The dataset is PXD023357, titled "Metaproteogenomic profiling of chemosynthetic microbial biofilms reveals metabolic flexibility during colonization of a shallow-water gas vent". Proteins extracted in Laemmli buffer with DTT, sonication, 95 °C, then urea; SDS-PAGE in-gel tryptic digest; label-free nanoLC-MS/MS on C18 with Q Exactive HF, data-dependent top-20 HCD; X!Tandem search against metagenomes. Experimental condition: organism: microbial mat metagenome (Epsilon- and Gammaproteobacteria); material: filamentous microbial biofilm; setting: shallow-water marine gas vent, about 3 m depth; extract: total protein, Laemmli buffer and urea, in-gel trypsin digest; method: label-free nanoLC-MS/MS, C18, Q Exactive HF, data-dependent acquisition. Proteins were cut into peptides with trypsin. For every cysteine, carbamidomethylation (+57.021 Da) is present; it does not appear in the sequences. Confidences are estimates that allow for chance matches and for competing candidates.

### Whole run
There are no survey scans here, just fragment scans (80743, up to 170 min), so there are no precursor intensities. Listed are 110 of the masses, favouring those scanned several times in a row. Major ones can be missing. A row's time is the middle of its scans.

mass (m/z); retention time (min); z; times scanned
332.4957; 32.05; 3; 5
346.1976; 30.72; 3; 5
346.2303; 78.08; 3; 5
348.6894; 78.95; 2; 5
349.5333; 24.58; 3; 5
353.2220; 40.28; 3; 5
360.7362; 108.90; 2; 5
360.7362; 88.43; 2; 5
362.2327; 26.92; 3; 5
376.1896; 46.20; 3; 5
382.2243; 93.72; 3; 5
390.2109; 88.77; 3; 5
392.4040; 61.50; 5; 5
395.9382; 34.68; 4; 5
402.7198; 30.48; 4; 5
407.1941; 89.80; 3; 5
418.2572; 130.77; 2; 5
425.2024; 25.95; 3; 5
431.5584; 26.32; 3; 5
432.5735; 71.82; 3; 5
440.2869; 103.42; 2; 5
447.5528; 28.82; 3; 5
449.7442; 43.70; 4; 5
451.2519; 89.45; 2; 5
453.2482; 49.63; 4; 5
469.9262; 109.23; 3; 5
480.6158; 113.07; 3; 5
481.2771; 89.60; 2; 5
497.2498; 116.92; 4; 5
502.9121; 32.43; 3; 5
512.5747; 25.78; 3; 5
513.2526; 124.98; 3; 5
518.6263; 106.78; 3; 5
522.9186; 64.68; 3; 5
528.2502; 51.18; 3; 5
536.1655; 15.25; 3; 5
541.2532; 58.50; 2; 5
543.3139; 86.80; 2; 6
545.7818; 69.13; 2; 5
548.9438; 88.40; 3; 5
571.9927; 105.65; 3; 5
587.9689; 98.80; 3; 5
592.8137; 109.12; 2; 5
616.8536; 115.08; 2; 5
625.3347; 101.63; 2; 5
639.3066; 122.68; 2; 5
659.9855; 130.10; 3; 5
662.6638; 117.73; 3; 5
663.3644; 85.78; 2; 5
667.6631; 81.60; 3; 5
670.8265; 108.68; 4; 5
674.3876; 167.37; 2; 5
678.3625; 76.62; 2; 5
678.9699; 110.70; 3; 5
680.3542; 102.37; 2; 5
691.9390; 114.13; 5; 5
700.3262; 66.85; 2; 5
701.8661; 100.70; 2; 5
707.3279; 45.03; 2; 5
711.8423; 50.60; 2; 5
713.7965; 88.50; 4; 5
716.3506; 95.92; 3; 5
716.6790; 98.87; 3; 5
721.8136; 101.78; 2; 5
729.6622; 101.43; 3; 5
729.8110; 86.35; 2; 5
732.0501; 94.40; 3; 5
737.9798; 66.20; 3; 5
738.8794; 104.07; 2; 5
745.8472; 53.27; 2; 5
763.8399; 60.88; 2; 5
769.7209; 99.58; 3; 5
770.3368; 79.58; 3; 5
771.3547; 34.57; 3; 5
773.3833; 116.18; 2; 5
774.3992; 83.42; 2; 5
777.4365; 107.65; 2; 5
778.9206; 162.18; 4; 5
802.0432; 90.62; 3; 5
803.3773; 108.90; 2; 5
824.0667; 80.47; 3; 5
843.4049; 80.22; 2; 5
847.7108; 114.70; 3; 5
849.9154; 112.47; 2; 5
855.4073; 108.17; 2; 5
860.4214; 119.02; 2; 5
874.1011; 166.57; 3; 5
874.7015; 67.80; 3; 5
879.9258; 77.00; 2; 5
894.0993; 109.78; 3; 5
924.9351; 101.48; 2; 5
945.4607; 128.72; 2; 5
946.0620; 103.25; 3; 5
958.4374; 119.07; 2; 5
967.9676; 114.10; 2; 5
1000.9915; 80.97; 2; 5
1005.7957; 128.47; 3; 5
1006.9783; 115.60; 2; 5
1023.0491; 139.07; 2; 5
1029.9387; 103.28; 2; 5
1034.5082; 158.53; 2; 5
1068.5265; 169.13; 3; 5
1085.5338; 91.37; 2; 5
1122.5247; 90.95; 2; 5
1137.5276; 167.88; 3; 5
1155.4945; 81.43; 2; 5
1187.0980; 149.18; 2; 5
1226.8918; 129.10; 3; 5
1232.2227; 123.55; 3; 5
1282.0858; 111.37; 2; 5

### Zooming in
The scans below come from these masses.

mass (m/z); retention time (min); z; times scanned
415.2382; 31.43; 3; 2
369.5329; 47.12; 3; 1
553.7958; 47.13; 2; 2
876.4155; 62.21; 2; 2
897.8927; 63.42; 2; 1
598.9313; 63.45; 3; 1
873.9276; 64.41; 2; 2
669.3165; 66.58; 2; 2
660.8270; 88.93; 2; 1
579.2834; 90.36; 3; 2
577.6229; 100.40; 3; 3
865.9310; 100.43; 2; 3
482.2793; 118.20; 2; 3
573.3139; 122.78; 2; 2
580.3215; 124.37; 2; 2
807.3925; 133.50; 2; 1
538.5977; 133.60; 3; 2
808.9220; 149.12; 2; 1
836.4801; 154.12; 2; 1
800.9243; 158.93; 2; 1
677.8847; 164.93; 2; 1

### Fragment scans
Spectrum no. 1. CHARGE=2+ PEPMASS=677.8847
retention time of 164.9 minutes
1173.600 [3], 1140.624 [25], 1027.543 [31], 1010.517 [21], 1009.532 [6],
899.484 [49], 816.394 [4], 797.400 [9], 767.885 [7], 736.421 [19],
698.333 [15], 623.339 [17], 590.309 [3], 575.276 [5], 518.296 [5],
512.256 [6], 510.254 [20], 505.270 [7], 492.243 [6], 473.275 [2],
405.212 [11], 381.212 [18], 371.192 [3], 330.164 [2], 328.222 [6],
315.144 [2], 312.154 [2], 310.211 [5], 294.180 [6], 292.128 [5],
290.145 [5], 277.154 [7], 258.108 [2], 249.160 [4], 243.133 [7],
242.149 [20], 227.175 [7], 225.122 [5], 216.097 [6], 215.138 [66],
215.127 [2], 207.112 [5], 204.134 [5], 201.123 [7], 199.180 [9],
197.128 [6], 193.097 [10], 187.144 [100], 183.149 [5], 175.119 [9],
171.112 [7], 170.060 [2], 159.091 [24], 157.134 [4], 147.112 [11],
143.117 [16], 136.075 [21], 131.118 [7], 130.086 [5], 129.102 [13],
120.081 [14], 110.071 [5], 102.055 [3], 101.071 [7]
Fragment ions: -
Proposed peptides: no peptide assigned

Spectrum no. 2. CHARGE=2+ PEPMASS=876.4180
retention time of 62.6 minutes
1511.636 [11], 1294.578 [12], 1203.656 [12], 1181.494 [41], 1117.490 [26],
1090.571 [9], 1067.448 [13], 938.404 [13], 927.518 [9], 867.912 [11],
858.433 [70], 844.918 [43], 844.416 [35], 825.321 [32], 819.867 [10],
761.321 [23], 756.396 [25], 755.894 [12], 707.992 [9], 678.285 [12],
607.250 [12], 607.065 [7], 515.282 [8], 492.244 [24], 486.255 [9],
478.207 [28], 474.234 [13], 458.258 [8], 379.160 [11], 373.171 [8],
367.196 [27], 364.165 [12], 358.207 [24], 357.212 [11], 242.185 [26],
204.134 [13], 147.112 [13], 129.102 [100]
Fragment ions: 147.11 = y1+ | 204.13 = y2+ | 364.17 = y3+ | 478.21 = y4+ | 607.25 = y5+ | 678.29 = y6+ | 825.32 = y7+ | 938.40 = y8+ | 1067.45 = y9+ | 1181.49 = y10+ | 1294.58 = y11+ | 819.87 = y14++ | 242.19 = b2+ | 357.21 = b3+ | 458.26 = b4+ | 927.52 = b8+ | 129.10 = y1-H2O+ | 761.32 = y7-CH4SO+ | 1117.49 = y10-CH4SO+ | 844.42 = parent-CH4SO++ | 867.91 = parent-NH3++ | 844.92 = parent-CH4SO++ 13C
Proposed peptides:
- LKDTLNEIM[+15.9949]AENCGK (confidence 0.99)

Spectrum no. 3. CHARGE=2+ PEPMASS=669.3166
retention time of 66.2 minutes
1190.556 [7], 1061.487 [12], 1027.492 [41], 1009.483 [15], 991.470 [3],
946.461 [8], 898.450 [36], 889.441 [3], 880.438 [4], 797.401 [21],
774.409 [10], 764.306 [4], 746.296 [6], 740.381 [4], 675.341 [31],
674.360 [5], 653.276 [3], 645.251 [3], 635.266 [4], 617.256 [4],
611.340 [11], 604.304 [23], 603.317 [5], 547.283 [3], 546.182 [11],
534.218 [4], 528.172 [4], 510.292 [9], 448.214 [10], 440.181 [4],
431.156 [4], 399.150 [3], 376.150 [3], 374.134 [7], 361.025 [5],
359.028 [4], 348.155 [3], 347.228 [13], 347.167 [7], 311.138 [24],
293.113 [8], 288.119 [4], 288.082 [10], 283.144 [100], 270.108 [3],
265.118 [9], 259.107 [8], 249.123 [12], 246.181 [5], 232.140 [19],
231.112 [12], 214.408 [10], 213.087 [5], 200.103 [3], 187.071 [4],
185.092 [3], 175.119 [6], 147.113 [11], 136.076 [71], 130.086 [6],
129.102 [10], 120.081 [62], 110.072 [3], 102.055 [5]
Fragment ions: 147.11 = y1+ | 246.18 = y2+ | 347.23 = y3+ | 510.29 = y4+ | 611.34 = y5+ | 740.38 = y6+ | 797.40 = y7+ | 898.45 = y8+ | 1027.49 = y9+ | 1190.56 = y10+ | 311.14 = b2+ | 440.18 = b3+ | 129.10 = y1-H2O+ | 130.09 = y1-NH3+ | 880.44 = y8-H2O+ | 1009.48 = y9-H2O+ | 283.14 = a2+ | 187.07 = GE internal | 265.12 = TY internal | 270.11 = ETG-H2O internal | 288.12 = ETG internal | 293.11 = YE internal | 102.06 = immonium E | 120.08 = immonium F | 136.08 = immonium Y
Proposed peptides:
- FYETGETYTVK (confidence 0.99)

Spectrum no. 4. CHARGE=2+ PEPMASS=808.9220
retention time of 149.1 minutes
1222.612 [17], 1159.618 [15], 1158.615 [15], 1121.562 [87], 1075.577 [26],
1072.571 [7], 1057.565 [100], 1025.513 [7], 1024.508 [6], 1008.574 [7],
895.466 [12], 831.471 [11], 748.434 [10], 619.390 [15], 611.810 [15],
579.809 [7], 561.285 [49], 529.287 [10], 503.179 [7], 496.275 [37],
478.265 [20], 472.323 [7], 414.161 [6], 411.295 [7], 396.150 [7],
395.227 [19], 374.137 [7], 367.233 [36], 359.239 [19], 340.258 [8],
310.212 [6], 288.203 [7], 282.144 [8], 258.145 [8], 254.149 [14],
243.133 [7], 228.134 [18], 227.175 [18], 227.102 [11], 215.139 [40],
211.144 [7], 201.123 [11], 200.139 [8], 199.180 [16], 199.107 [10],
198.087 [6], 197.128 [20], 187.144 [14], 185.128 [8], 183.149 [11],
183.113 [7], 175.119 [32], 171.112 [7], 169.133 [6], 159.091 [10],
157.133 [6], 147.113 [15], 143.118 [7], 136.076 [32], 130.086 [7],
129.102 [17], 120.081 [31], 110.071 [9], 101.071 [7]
Fragment ions: 175.12 = y1+ | 288.20 = y2+ | 359.24 = y3+ | 472.32 = y4+ | 619.39 = y5+ | 748.43 = y6+ | 895.47 = y7+ | 1024.51 = y8+ | 1121.56 = y9+ | 561.29 = y9++ | 1222.61 = y10+ | 611.81 = y10++ | 282.14 = b3+ | 395.23 = b4+ | 496.28 = b5+ | 831.47 = y7-CH4SO+ | 1057.57 = y9-CH4SO+ | 529.29 = y9-CH4SO++ | 1158.62 = y10-CH4SO+ | 579.81 = y10-CH4SO++ | 478.27 = b5-H2O+ | 254.15 = a3+ | 367.23 = a4+ | 374.14 = PEM[+15.9949] internal | 503.18 = PEM[+15.9949]E internal | 101.07 = immonium Q | 120.08 = immonium F | 1025.51 = y8+ 13C | 1159.62 = y10-CH4SO+ 13C
Proposed peptides:
- [-17.0265]-QGIITPEM[+15.9949]EFIAIR (confidence 0.50)
- [-17.0265]-QGIITPEM[+15.9949]EFIALR (confidence 0.50)
The sequence fits with Ile and with Leu.

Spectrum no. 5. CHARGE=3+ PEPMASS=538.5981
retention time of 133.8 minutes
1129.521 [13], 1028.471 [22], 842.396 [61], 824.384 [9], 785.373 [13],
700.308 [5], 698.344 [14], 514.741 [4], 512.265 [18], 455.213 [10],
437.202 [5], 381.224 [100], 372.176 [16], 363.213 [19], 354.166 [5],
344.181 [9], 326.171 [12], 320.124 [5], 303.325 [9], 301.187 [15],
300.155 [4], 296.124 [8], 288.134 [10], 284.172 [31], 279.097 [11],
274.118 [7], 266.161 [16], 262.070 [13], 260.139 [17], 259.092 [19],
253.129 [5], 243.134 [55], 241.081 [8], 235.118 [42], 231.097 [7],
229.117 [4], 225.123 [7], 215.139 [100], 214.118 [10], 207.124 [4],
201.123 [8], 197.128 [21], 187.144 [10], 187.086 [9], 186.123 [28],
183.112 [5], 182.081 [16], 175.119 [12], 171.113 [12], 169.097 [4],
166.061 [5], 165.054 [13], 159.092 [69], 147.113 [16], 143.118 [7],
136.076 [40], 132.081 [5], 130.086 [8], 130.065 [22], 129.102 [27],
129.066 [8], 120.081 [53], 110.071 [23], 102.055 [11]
Fragment ions: 147.11 = y1+ | 284.17 = y2+ | 381.22 = y3+ | 512.27 = y4+ | 698.34 = y5+ | 785.37 = y6+ | 842.40 = y7+ | 1028.47 = y8+ | 514.74 = y8++ | 1129.52 = y9+ | 243.13 = b2+ | 372.18 = b3+ | 129.10 = y1-H2O+ | 130.09 = y1-NH3+ | 266.16 = y2-H2O+ | 363.21 = y3-H2O+ | 824.38 = y7-H2O+ | 225.12 = b2-H2O+ | 354.17 = b3-H2O+ | 215.14 = a2+ | 344.18 = a3+ | 207.12 = PH-CO internal | 231.10 = EE-CO internal | 235.12 = PH internal | 241.08 = EE-H2O internal | 259.09 = EE internal | 260.14 = TW-CO internal | 274.12 = SW internal | 288.13 = TW internal | 102.06 = immonium E | 110.07 = immonium H | 159.09 = immonium W
Proposed peptides:
- LEELTWGSWMPHK (confidence 0.99)

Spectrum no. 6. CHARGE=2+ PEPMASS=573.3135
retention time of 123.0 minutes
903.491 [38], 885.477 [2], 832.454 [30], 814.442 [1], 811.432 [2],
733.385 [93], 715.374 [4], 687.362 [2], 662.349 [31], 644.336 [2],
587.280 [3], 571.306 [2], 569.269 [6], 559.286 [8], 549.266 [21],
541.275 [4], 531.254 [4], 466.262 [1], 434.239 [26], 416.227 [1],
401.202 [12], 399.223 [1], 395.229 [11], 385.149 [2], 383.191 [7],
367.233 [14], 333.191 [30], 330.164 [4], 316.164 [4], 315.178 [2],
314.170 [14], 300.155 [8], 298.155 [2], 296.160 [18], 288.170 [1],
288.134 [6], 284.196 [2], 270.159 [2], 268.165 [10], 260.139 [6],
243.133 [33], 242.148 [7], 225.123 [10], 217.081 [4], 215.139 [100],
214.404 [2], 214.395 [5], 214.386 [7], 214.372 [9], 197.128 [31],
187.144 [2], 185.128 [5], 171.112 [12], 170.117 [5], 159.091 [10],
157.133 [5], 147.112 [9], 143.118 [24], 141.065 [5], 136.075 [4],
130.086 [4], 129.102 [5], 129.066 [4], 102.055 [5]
Fragment ions: 147.11 = y1+ | 333.19 = y2+ | 434.24 = y3+ | 549.27 = y4+ | 662.35 = y5+ | 733.39 = y6+ | 832.45 = y7+ | 903.49 = y8+ | 243.13 = b2+ | 314.17 = b3+ | 129.10 = y1-H2O+ | 130.09 = y1-NH3+ | 316.16 = y2-NH3+ | 416.23 = y3-H2O+ | 531.25 = y4-H2O+ | 644.34 = y5-H2O+ | 715.37 = y6-H2O+ | 814.44 = y7-H2O+ | 885.48 = y8-H2O+ | 225.12 = b2-H2O+ | 296.16 = b3-H2O+ | 395.23 = b4-H2O+ | 466.26 = b5-H2O+ | 102.06 = a1+ | 215.14 = a2+ | 143.12 = AV-CO internal | 157.13 = LA-CO internal | 171.11 = AV internal | 185.13 = LA internal | 217.08 = DT internal | 242.15 = AVA internal | 260.14 = TW-CO internal | 284.20 = LAV internal | 288.13 = TW internal | 300.16 = ALD internal | 330.16 = LDT internal | 399.22 = VALD internal | 401.20 = ALDT internal | 159.09 = immonium W
Proposed peptides:
- ELAVALDTWK (confidence 0.99)

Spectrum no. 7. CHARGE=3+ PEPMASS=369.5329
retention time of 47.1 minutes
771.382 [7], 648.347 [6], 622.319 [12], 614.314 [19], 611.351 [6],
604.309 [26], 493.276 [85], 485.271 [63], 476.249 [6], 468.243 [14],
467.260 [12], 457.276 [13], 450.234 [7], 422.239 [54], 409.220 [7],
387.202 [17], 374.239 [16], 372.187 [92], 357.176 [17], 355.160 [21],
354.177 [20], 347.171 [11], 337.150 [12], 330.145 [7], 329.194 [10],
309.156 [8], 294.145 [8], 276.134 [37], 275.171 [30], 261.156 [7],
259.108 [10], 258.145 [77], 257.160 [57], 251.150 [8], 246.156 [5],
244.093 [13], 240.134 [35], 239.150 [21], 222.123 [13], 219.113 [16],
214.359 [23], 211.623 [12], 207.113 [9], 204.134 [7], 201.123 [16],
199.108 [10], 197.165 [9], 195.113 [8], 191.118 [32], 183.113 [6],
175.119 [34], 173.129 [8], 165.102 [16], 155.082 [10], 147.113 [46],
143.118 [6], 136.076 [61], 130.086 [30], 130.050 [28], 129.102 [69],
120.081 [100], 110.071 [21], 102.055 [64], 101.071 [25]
Fragment ions: 147.11 = y1+ | 275.17 = y2+ | 422.24 = y3+ | 211.62 = y3++ | 493.28 = y4+ | 622.32 = y5+ | 257.16 = b2+ | 372.19 = b3+ | 485.27 = b4+ | 614.31 = b5+ | 129.10 = y1-H2O+ | 130.09 = y1-NH3+ | 258.15 = y2-NH3+ | 476.25 = y4-NH3+ | 604.31 = y5-H2O+ | 239.15 = b2-H2O+ | 240.13 = b2-NH3+ | 120.08 = b2-H2O++ | 354.18 = b3-H2O+ | 355.16 = b3-NH3+ | 467.26 = b4-H2O+ | 468.24 = b4-NH3+ | 457.28 = a4+ | 191.12 = AF-CO internal | 219.11 = AF internal | 244.09 = QD internal | 276.13 = FQ internal | 347.17 = AFQ internal | 357.18 = QDL internal | 101.07 = immonium Q | 102.06 = immonium E
Proposed peptides:
- KQDLEAFQK (confidence 0.99)

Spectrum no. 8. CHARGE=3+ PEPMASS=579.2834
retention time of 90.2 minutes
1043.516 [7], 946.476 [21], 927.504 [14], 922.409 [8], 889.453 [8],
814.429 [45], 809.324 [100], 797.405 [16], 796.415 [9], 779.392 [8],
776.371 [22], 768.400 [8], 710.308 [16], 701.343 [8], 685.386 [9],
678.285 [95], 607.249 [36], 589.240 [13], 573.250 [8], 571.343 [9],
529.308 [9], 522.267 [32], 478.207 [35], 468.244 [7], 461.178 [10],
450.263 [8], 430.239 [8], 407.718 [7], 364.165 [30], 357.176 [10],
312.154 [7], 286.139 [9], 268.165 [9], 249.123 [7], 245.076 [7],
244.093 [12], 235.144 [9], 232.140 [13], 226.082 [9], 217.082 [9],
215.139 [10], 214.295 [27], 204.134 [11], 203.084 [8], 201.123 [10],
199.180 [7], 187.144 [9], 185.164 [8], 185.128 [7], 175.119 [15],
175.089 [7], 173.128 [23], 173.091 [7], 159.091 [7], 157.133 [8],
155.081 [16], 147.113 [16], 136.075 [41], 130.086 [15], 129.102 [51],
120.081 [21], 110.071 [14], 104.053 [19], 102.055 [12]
Relative to scan 2, the neutral mass is about 15.99 Da lighter. Shared peaks include scan 2's b8+, y1+, y2+, y3+, y4+, y5+ and y6+. Shifted by that mass: that scan's y7+ to 809.32, y8+ to 922.41.
Fragment ions: 147.11 = y1+ | 204.13 = y2+ | 364.17 = y3+ | 478.21 = y4+ | 607.25 = y5+ | 678.29 = y6+ | 809.32 = y7+ | 922.41 = y8+ | 571.34 = b5+ | 685.39 = b6+ | 814.43 = b7+ | 407.72 = b7++ | 927.50 = b8+ | 129.10 = y1-H2O+ | 130.09 = y1-NH3+ | 461.18 = y4-NH3+ | 589.24 = y5-H2O+ | 796.42 = b7-H2O+ | 797.41 = b7-NH3+ | 175.09 = MA-CO internal | 187.14 = TL-CO internal | 203.08 = MA internal | 215.14 = TL internal | 217.08 = DT internal | 226.08 = NE-H2O internal | 244.09 = NE internal | 357.18 = LNE internal | 102.06 = immonium E | 104.05 = immonium M
Proposed peptides:
- LKDTLNEIMAENCGK (confidence 0.99)

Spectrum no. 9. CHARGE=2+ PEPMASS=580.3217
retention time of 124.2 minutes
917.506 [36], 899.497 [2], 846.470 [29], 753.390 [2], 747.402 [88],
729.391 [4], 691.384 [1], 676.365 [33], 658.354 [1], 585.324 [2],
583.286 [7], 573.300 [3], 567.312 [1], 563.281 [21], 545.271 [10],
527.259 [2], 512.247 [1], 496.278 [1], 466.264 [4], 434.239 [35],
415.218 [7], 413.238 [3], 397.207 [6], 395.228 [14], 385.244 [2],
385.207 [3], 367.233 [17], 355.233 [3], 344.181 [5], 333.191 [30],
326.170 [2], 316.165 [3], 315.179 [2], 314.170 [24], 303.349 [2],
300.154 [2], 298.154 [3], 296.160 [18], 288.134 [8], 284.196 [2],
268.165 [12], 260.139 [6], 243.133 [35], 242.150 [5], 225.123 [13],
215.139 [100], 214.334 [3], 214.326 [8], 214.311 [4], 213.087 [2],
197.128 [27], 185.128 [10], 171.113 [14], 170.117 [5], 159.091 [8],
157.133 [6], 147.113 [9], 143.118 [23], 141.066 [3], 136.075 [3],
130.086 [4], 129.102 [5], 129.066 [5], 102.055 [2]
Fragment ions: -
Proposed peptides: no peptide assigned

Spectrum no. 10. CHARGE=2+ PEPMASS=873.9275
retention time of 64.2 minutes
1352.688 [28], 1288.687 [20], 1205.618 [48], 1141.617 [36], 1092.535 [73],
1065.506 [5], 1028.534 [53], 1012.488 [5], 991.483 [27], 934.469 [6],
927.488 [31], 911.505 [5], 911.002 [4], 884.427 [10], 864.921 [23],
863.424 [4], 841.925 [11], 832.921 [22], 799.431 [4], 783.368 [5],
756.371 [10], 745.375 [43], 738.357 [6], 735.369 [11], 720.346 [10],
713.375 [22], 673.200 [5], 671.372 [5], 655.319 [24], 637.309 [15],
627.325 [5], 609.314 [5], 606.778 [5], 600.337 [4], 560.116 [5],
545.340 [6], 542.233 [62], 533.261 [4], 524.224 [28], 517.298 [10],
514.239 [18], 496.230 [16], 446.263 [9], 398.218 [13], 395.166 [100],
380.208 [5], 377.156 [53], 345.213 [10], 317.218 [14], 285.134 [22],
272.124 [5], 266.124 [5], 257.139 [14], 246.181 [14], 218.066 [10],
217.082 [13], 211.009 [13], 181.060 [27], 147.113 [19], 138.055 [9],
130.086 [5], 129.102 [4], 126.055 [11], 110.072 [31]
Fragment ions: 147.11 = y1+ | 246.18 = y2+ | 317.22 = y3+ | 446.26 = y4+ | 517.30 = y5+ | 735.37 = y7+ | 863.42 = y8+ | 934.47 = y9+ | 991.48 = y10+ | 1092.54 = y11+ | 1205.62 = y12+ | 1352.69 = y13+ | 745.38 = y14++ | 395.17 = b3+ | 542.23 = b4+ | 655.32 = b5+ | 756.37 = b6+ | 884.43 = b8+ | 1012.49 = b9+ | 129.10 = y1-H2O+ | 130.09 = y1-NH3+ | 600.34 = y6-CH4SO+ | 671.37 = y7-CH4SO+ | 799.43 = y8-CH4SO+ | 927.49 = y10-CH4SO+ | 1028.53 = y11-CH4SO+ | 1141.62 = y12-CH4SO+ | 1288.69 = y13-CH4SO+ | 713.38 = y14-CH4SO++ | 377.16 = b3-H2O+ | 524.22 = b4-H2O+ | 637.31 = b5-H2O+ | 738.36 = b6-H2O+ | 1065.51 = b10-H2O+ | 533.26 = b10-H2O++ | 606.78 = b11-H2O++ | 514.24 = a4+ | 627.33 = a5+ | 841.93 = parent-CH4SO++ | 864.92 = parent-H2O++ | 257.14 = HF-CO internal | 266.12 = QH internal | 272.12 = AEA internal | 285.13 = HF internal | 398.22 = HFI internal | 110.07 = immonium H
Proposed peptides:
- EQHFITGAQAM[+15.9949]AEAVK (confidence 0.99)

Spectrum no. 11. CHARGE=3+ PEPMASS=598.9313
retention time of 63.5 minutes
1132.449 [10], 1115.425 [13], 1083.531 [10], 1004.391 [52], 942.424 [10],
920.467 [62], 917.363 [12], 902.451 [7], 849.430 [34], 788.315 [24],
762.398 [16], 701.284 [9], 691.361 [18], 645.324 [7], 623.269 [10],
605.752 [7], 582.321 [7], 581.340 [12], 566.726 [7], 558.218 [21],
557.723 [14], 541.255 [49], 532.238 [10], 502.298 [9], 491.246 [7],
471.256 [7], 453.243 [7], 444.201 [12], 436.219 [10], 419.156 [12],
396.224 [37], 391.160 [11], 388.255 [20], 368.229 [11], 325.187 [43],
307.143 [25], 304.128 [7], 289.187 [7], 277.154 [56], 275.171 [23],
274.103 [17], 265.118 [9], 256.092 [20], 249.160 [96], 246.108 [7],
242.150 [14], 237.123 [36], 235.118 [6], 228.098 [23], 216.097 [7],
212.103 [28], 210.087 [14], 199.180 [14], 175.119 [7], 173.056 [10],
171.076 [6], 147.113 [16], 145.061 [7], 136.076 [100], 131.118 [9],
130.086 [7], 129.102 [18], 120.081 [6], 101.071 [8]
Fragment ions: 147.11 = y1+ | 307.14 = y2+ | 444.20 = y3+ | 541.26 = y4+ | 701.28 = y5+ | 788.32 = y6+ | 917.36 = y7+ | 1004.39 = y8+ | 1132.45 = y9+ | 566.73 = y9++ | 623.27 = y10++ | 173.06 = b2+ | 274.10 = b3+ | 129.10 = y1-H2O+ | 130.09 = y1-NH3+ | 1115.43 = y9-NH3+ | 557.72 = y9-H2O++ | 558.22 = y9-NH3++ | 256.09 = b3-H2O+ | 419.16 = b4-H2O+ | 532.24 = b5-H2O+ | 645.32 = b6-H2O+ | 145.06 = a2+ | 246.11 = a3+ | 101.07 = immonium Q | 136.08 = immonium Y
Proposed peptides:
- DGTYLLQSESCPHCK (confidence 0.99)

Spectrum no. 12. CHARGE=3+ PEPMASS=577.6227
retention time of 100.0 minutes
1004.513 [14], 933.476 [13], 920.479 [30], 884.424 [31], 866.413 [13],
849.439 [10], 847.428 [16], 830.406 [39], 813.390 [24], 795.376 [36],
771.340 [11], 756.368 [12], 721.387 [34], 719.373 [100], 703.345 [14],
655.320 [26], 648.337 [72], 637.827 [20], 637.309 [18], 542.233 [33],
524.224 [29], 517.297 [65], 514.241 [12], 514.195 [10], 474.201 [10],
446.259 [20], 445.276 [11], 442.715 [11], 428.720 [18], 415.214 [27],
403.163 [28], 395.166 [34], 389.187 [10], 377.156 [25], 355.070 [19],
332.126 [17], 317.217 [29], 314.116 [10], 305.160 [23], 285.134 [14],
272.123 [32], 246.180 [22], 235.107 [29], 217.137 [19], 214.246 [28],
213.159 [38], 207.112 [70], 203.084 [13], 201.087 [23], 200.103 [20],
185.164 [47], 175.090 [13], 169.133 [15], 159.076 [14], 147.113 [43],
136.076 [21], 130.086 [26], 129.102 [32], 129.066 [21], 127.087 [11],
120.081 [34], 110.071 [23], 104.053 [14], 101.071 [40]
Against scan 10, this peptide measures about 15.99 Da lighter. Recurring here: that scan's b5+, b6+, b8+, y1+, y2+, y3+, y4+ and y5+. Moved by the same mass: that scan's y7+ to 719.37, y8+ to 847.43.
Fragment ions: 147.11 = y1+ | 246.18 = y2+ | 317.22 = y3+ | 446.26 = y4+ | 517.30 = y5+ | 648.34 = y6+ | 719.37 = y7+ | 847.43 = y8+ | 395.17 = b3+ | 542.23 = b4+ | 655.32 = b5+ | 756.37 = b6+ | 813.39 = b7+ | 884.42 = b8+ | 442.72 = b8++ | 129.10 = y1-H2O+ | 130.09 = y1-NH3+ | 830.41 = y8-NH3+ | 415.21 = y8-H2O++ | 377.16 = b3-H2O+ | 524.22 = b4-H2O+ | 637.31 = b5-H2O+ | 795.38 = b7-H2O+ | 866.41 = b8-H2O+ | 514.24 = a4+ | 129.07 = GA internal | 159.08 = TG internal | 175.09 = AM-CO internal | 200.10 = AQ internal | 201.09 = AE internal | 203.08 = AM internal | 272.12 = AEA internal | 285.13 = HF internal | 314.12 = MAE-H2O internal | 332.13 = MAE internal | 403.16 = AMAE internal | 101.07 = immonium Q | 104.05 = immonium M | 110.07 = immonium H | 120.08 = immonium F
Proposed peptides:
- EQHFITGAQAMAEAVK (confidence 0.99)

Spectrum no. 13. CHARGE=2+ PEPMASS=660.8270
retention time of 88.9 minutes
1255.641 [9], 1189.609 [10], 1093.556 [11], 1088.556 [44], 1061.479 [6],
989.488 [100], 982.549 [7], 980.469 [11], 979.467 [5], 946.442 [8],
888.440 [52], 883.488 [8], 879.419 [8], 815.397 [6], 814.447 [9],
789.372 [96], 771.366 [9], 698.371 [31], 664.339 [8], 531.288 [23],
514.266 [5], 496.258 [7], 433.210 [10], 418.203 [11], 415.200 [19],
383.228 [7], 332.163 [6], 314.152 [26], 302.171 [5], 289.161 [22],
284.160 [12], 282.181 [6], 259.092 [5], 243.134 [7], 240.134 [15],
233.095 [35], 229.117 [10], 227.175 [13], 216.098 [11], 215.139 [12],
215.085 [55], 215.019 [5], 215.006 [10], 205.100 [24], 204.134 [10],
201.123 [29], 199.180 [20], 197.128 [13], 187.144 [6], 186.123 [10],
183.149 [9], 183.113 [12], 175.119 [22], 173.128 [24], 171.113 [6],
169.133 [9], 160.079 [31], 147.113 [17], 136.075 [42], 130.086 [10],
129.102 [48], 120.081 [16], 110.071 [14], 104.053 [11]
Fragment ions: 175.12 = y1+ | 289.16 = y2+ | 418.20 = y3+ | 531.29 = y4+ | 888.44 = y7+ | 989.49 = y8+ | 1088.56 = y9+ | 1189.61 = y10+ | 233.10 = b2+ | 332.16 = b3+ | 433.21 = b4+ | 514.27 = y4-NH3+ | 215.09 = b2-H2O+ | 314.15 = b3-H2O+ | 415.20 = b4-H2O+ | 205.10 = a2+ | 173.13 = TV-CO internal | 183.11 = TV-H2O internal | 187.14 = TL-CO internal | 197.13 = TL-H2O internal | 201.12 = TV internal | 215.14 = TL internal | 229.12 = DI internal | 243.13 = LE internal | 284.16 = TVT-H2O internal | 302.17 = TVT internal | 104.05 = immonium M
Proposed peptides:
- MTVTLEDIENR (confidence 0.99)

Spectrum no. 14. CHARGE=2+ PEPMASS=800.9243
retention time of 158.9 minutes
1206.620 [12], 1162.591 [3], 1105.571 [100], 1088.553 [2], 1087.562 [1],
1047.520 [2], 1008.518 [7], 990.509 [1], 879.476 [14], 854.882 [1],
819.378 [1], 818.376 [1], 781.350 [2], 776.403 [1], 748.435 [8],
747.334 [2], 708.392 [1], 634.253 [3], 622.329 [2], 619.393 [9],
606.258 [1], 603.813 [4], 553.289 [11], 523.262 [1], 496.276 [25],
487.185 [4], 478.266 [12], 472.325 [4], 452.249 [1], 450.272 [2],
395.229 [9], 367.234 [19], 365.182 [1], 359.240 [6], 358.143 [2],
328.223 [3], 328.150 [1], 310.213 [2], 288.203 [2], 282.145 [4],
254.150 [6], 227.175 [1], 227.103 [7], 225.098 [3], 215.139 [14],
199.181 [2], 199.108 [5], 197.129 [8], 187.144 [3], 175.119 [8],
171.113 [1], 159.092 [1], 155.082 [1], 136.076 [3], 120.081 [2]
Fragment ions: 175.12 = y1+ | 288.20 = y2+ | 359.24 = y3+ | 472.33 = y4+ | 619.39 = y5+ | 748.44 = y6+ | 879.48 = y7+ | 1008.52 = y8+ | 1105.57 = y9+ | 553.29 = y9++ | 1206.62 = y10+ | 603.81 = y10++ | 282.15 = b3+ | 395.23 = b4+ | 496.28 = b5+ | 990.51 = y8-H2O+ | 1087.56 = y9-H2O+ | 1088.55 = y9-NH3+ | 478.27 = b5-H2O+ | 254.15 = a3+ | 367.23 = a4+ | 171.11 = GI internal | 187.14 = IT-CO internal | 197.13 = IT-H2O internal | 199.11 = TP internal | 199.18 = II-CO internal | 215.14 = IT internal | 227.10 = PE internal | 227.18 = II internal | 310.21 = IIT-H2O internal | 328.15 = TPE internal | 328.22 = IIT internal | 358.14 = PEM internal | 487.19 = PEME internal | 634.25 = PEMEF internal | 747.33 = PEMEFI internal | 120.08 = immonium F
Proposed peptides:
- [-17.0265]-QGIITPEMEFIAIR (confidence 0.50)
- [-17.0265]-QGIITPEMEFIALR (confidence 0.50)
The sequence fits with Ile and with Leu.

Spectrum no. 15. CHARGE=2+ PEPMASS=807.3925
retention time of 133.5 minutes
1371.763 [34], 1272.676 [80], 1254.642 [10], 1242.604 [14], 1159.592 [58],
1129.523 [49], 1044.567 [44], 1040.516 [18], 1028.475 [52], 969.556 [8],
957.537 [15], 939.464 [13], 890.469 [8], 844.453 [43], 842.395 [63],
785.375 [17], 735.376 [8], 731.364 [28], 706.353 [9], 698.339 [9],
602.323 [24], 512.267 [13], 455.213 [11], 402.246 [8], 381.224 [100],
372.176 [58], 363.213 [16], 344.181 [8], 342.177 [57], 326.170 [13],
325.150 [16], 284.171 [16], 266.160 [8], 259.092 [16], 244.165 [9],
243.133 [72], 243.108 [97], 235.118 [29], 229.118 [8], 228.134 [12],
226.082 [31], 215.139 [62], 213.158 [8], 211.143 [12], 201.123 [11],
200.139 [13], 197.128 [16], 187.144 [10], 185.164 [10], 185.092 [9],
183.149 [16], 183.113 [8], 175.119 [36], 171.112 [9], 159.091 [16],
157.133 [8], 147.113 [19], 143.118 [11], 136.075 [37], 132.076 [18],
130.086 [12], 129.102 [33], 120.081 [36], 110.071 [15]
Same neutral mass as scan 5, in a different charge state and at about the same time. Shared peaks include scan 5's y2+, y3+, y4+, y5+, y6+, y7+, y8+ and y9+.
Fragment ions: 147.11 = y1+ | 284.17 = y2+ | 381.22 = y3+ | 512.27 = y4+ | 698.34 = y5+ | 785.38 = y6+ | 842.40 = y7+ | 1028.48 = y8+ | 1129.52 = y9+ | 1242.60 = y10+ | 243.13 = b2+ | 372.18 = b3+ | 129.10 = y1-H2O+ | 130.09 = y1-NH3+ | 266.16 = y2-H2O+ | 363.21 = y3-H2O+ | 215.14 = a2+ | 344.18 = a3+ | 110.07 = immonium H | 159.09 = immonium W
Proposed peptides:
- LEELTWGSWMPHK (confidence 0.99)

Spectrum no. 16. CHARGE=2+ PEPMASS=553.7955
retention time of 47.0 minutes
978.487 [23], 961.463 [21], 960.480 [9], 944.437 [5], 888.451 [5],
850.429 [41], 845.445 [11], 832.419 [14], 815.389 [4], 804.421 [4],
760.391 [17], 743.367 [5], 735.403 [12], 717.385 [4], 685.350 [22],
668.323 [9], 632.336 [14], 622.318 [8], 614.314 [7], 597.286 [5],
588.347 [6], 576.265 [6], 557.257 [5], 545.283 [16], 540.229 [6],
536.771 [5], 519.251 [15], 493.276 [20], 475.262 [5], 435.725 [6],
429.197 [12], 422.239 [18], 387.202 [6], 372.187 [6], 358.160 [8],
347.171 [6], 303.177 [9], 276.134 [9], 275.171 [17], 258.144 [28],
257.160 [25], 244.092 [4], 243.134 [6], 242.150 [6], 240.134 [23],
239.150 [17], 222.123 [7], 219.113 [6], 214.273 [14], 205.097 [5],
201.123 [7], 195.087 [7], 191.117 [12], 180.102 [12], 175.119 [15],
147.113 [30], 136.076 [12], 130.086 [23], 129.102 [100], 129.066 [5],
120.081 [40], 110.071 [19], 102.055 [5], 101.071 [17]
The same neutral mass as scan 7, in a different charge state and at about the same time. The peaks in common include scan 7's b2+, b3+, b5+, y1+, y2+, y3+, y4+ and y5+.
Fragment ions: 147.11 = y1+ | 275.17 = y2+ | 422.24 = y3+ | 493.28 = y4+ | 622.32 = y5+ | 735.40 = y6+ | 850.43 = y7+ | 978.49 = y8+ | 257.16 = b2+ | 372.19 = b3+ | 614.31 = b5+ | 685.35 = b6+ | 832.42 = b7+ | 960.48 = b8+ | 129.10 = y1-H2O+ | 130.09 = y1-NH3+ | 258.14 = y2-NH3+ | 475.26 = y4-H2O+ | 717.39 = y6-H2O+ | 961.46 = y8-NH3+ | 239.15 = b2-H2O+ | 240.13 = b2-NH3+ | 597.29 = b5-NH3+ | 668.32 = b6-NH3+ | 815.39 = b7-NH3+ | 804.42 = a7+ | 545.28 = parent-NH3++ | 191.12 = AF-CO internal | 219.11 = AF internal | 243.13 = LE internal | 244.09 = QD internal | 276.13 = FQ internal | 347.17 = AFQ internal | 358.16 = DLE internal | 429.20 = DLEA internal | 101.07 = immonium Q | 102.06 = immonium E | 120.08 = immonium F
Proposed peptides:
- KQDLEAFQK (confidence 0.99)

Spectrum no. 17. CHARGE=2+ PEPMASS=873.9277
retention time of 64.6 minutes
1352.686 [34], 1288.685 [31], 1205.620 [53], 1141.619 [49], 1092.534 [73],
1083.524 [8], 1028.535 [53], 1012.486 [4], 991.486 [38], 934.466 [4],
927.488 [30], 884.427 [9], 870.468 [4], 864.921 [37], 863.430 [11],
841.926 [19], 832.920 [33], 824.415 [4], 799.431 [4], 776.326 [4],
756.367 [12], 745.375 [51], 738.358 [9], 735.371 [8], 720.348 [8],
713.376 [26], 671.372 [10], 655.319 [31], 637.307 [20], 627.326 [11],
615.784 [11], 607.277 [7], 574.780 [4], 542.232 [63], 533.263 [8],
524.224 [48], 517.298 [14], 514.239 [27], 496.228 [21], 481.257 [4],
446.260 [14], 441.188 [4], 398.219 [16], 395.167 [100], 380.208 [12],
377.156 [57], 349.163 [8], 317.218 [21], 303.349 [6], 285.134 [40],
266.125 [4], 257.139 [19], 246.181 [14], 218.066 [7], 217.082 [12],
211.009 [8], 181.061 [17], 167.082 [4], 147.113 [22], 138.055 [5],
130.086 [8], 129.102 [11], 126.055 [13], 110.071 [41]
The same precursor as scan 10 and at about the same time. Shared peaks include that scan's y7+, y8+, y9+, y10+, y11+, y12+, y13+ and y14++.
Fragment ions: 147.11 = y1+ | 246.18 = y2+ | 317.22 = y3+ | 446.26 = y4+ | 517.30 = y5+ | 735.37 = y7+ | 863.43 = y8+ | 934.47 = y9+ | 991.49 = y10+ | 1092.53 = y11+ | 1205.62 = y12+ | 1352.69 = y13+ | 745.38 = y14++ | 395.17 = b3+ | 542.23 = b4+ | 655.32 = b5+ | 756.37 = b6+ | 884.43 = b8+ | 1012.49 = b9+ | 1083.52 = b10+ | 615.78 = b11++ | 129.10 = y1-H2O+ | 130.09 = y1-NH3+ | 671.37 = y7-CH4SO+ | 799.43 = y8-CH4SO+ | 870.47 = y9-CH4SO+ | 927.49 = y10-CH4SO+ | 1028.54 = y11-CH4SO+ | 1141.62 = y12-CH4SO+ | 1288.69 = y13-CH4SO+ | 713.38 = y14-CH4SO++ | 377.16 = b3-H2O+ | 524.22 = b4-H2O+ | 637.31 = b5-H2O+ | 738.36 = b6-H2O+ | 533.26 = b10-H2O++ | 514.24 = a4+ | 627.33 = a5+ | 841.93 = parent-CH4SO++ | 864.92 = parent-H2O++ | 257.14 = HF-CO internal | 266.13 = QH internal | 285.13 = HF internal | 398.22 = HFI internal | 110.07 = immonium H
Proposed peptides:
- EQHFITGAQAM[+15.9949]AEAVK (confidence 0.99)

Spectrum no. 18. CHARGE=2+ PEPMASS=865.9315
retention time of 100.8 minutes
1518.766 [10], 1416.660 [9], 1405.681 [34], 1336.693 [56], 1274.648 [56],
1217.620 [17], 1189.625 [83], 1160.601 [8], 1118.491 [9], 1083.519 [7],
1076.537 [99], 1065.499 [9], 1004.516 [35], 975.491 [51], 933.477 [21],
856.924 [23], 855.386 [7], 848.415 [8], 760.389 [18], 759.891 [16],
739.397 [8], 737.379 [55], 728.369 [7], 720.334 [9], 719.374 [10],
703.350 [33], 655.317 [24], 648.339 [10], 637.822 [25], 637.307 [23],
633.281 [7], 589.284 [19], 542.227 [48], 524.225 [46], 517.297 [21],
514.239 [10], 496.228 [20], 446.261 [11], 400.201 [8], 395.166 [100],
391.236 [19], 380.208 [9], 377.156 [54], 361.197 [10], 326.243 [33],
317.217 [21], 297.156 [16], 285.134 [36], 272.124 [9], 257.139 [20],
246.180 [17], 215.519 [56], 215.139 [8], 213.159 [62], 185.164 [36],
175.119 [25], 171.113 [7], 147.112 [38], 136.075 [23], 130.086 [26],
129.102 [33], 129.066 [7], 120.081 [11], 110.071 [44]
The same neutral mass as scan 12, in a different charge state. Recurring here: that scan's b5+, y1+, y2+, y3+, y4+, y5+, y6+ and y7+.
Fragment ions: 147.11 = y1+ | 246.18 = y2+ | 317.22 = y3+ | 446.26 = y4+ | 517.30 = y5+ | 648.34 = y6+ | 719.37 = y7+ | 975.49 = y10+ | 1076.54 = y11+ | 1189.63 = y12+ | 1336.69 = y13+ | 737.38 = y14++ | 395.17 = b3+ | 655.32 = b5+ | 1083.52 = b10+ | 129.10 = y1-H2O+ | 130.09 = y1-NH3+ | 728.37 = y14-H2O++ | 377.16 = b3-H2O+ | 524.23 = b4-H2O+ | 637.31 = b5-H2O+ | 1065.50 = b10-H2O+ | 856.92 = parent-H2O++ | 129.07 = GA internal | 171.11 = AV internal | 215.14 = IT internal | 257.14 = HF-CO internal | 272.12 = AEA internal | 285.13 = HF internal | 110.07 = immonium H | 120.08 = immonium F
Proposed peptides:
- EQHFITGAQAMAEAVK (confidence 0.99)

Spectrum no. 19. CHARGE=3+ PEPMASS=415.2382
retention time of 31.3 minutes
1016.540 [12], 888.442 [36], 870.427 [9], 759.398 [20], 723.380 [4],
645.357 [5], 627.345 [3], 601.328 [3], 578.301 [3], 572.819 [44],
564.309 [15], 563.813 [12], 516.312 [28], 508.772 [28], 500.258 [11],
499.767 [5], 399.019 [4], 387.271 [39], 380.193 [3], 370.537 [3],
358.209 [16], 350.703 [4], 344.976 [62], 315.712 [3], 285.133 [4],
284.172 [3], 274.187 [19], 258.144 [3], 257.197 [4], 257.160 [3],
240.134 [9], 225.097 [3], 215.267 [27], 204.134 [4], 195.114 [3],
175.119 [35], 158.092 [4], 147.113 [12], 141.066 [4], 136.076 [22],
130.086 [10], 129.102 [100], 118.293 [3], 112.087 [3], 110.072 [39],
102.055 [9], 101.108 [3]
Fragment ions: -
Proposed peptides: unassigned

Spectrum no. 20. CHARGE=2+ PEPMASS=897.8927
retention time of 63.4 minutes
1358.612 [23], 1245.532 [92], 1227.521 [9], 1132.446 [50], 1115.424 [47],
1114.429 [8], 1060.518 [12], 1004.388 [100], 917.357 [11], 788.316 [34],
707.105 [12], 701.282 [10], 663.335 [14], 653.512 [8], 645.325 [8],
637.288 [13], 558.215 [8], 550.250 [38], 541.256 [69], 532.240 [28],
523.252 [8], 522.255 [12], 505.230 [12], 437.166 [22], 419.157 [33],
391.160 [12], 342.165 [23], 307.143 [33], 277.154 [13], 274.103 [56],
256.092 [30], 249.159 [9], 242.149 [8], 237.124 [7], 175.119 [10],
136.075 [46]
Same neutral mass as scan 11, at another charge and at about the same time. Recurring here: scan 11's b3+, y2+, y4+, y5+, y6+, y7+, y8+ and y9+.
Fragment ions: 307.14 = y2+ | 541.26 = y4+ | 701.28 = y5+ | 788.32 = y6+ | 917.36 = y7+ | 1004.39 = y8+ | 1132.45 = y9+ | 1245.53 = y10+ | 1358.61 = y11+ | 274.10 = b3+ | 437.17 = b4+ | 550.25 = b5+ | 663.34 = b6+ | 1114.43 = y9-H2O+ | 1115.42 = y9-NH3+ | 558.22 = y9-NH3++ | 1227.52 = y10-H2O+ | 256.09 = b3-H2O+ | 419.16 = b4-H2O+ | 532.24 = b5-H2O+ | 645.33 = b6-H2O+ | 522.26 = a5+ | 242.15 = LQ internal | 249.16 = YL-CO internal | 277.15 = YL internal | 136.08 = immonium Y
Proposed peptides:
- DGTYLLQSESCPHCK (confidence 0.99)

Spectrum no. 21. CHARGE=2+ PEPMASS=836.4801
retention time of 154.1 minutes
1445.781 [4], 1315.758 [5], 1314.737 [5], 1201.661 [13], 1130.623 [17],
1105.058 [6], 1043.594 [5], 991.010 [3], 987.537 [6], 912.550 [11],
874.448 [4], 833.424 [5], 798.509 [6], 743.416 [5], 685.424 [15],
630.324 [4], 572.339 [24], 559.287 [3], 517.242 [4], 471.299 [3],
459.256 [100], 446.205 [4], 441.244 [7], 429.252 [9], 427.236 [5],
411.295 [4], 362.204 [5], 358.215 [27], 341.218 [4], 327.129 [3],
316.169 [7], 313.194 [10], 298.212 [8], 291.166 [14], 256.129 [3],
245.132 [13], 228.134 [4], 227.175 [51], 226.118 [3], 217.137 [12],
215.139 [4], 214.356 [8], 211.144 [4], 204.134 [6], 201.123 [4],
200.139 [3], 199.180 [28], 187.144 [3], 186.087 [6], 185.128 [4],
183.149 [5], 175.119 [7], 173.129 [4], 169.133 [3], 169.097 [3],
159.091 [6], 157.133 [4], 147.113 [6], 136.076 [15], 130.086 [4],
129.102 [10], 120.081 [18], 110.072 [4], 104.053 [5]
Fragment ions: 147.11 = y1+ | 204.13 = y2+ | 291.17 = y3+ | 362.20 = y4+ | 459.26 = y5+ | 572.34 = y6+ | 685.42 = y7+ | 798.51 = y8+ | 912.55 = y9+ | 1043.59 = y10+ | 1130.62 = y11+ | 1201.66 = y12+ | 1314.74 = y13+ | 1445.78 = y14+ | 227.18 = b2+ | 358.22 = b3+ | 471.30 = b4+ | 874.45 = b8+ | 987.54 = b9+ | 129.10 = y1-H2O+ | 130.09 = y1-NH3+ | 441.24 = y5-H2O+ | 199.18 = a2+ | 157.13 = LA-CO internal | 169.10 = PA internal | 183.15 = LP-CO internal | 185.13 = LA internal | 200.14 = NI-CO internal | 211.14 = LP internal | 217.14 = LM-CO internal | 228.13 = NI internal | 245.13 = LM internal | 256.13 = PAS internal | 316.17 = MLA internal | 341.22 = NIL internal | 429.25 = LMLA internal | 446.21 = SMNI internal | 104.05 = immonium M
Proposed peptides:
- ILMLASMNILLPASGK (confidence 0.99)

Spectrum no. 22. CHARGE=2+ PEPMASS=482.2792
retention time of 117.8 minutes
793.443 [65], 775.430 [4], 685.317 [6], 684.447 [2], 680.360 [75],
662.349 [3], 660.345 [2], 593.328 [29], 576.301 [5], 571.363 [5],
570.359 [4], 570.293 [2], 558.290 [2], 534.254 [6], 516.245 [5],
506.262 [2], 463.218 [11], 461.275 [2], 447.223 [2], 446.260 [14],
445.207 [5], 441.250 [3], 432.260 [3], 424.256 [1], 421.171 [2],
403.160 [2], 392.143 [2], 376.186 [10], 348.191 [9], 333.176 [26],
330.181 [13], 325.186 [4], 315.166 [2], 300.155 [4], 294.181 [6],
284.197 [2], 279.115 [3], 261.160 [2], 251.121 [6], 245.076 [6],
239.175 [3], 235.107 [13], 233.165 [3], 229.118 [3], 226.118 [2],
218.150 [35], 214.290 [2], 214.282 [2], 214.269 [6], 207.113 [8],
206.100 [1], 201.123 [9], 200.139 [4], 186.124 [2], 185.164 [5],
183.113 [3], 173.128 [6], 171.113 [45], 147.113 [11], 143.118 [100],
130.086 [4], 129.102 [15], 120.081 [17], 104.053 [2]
Fragment ions: 147.11 = y1+ | 218.15 = y2+ | 333.18 = y3+ | 446.26 = y4+ | 593.33 = y5+ | 680.36 = y6+ | 793.44 = y7+ | 171.11 = b2+ | 284.20 = b3+ | 129.10 = y1-H2O+ | 130.09 = y1-NH3+ | 200.14 = y2-H2O+ | 201.12 = y2-NH3+ | 315.17 = y3-H2O+ | 576.30 = y5-NH3+ | 662.35 = y6-H2O+ | 775.43 = y7-H2O+ | 143.12 = a2+ | 207.11 = SF-CO internal | 229.12 = ID internal | 233.17 = FI-CO internal | 235.11 = SF internal | 261.16 = FI internal | 300.16 = IDA internal | 330.18 = ISF-H2O internal | 348.19 = ISF internal | 376.19 = FID internal | 447.22 = FIDA internal | 461.28 = ISFI internal | 463.22 = SFID internal | 120.08 = immonium F
Proposed peptides:
- AVISFIDAK (confidence 0.99)

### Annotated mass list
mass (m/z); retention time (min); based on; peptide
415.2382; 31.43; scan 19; unlabelled
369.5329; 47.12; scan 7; KQDLEAFQK
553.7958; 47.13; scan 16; KQDLEAFQK
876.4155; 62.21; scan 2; LKDTLNEIM[+15.9949]AENCGK
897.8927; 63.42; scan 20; DGTYLLQSESCPHCK
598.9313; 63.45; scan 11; DGTYLLQSESCPHCK
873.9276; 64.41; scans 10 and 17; EQHFITGAQAM[+15.9949]AEAVK
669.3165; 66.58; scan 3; FYETGETYTVK
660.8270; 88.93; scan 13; MTVTLEDIENR
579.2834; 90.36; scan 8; LKDTLNEIMAENCGK
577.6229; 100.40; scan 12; EQHFITGAQAMAEAVK
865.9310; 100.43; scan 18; EQHFITGAQAMAEAVK
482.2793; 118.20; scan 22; AVISFIDAK
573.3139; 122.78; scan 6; ELAVALDTWK
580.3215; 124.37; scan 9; unlabelled
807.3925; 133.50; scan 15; LEELTWGSWMPHK
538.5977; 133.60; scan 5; LEELTWGSWMPHK
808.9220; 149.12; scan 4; [-17.0265]-QGIITPEM[+15.9949]EFIAIR (I or L uncertain)
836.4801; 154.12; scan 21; ILMLASMNILLPASGK
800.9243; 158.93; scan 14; [-17.0265]-QGIITPEMEFIAIR (I or L uncertain)
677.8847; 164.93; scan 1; unlabelled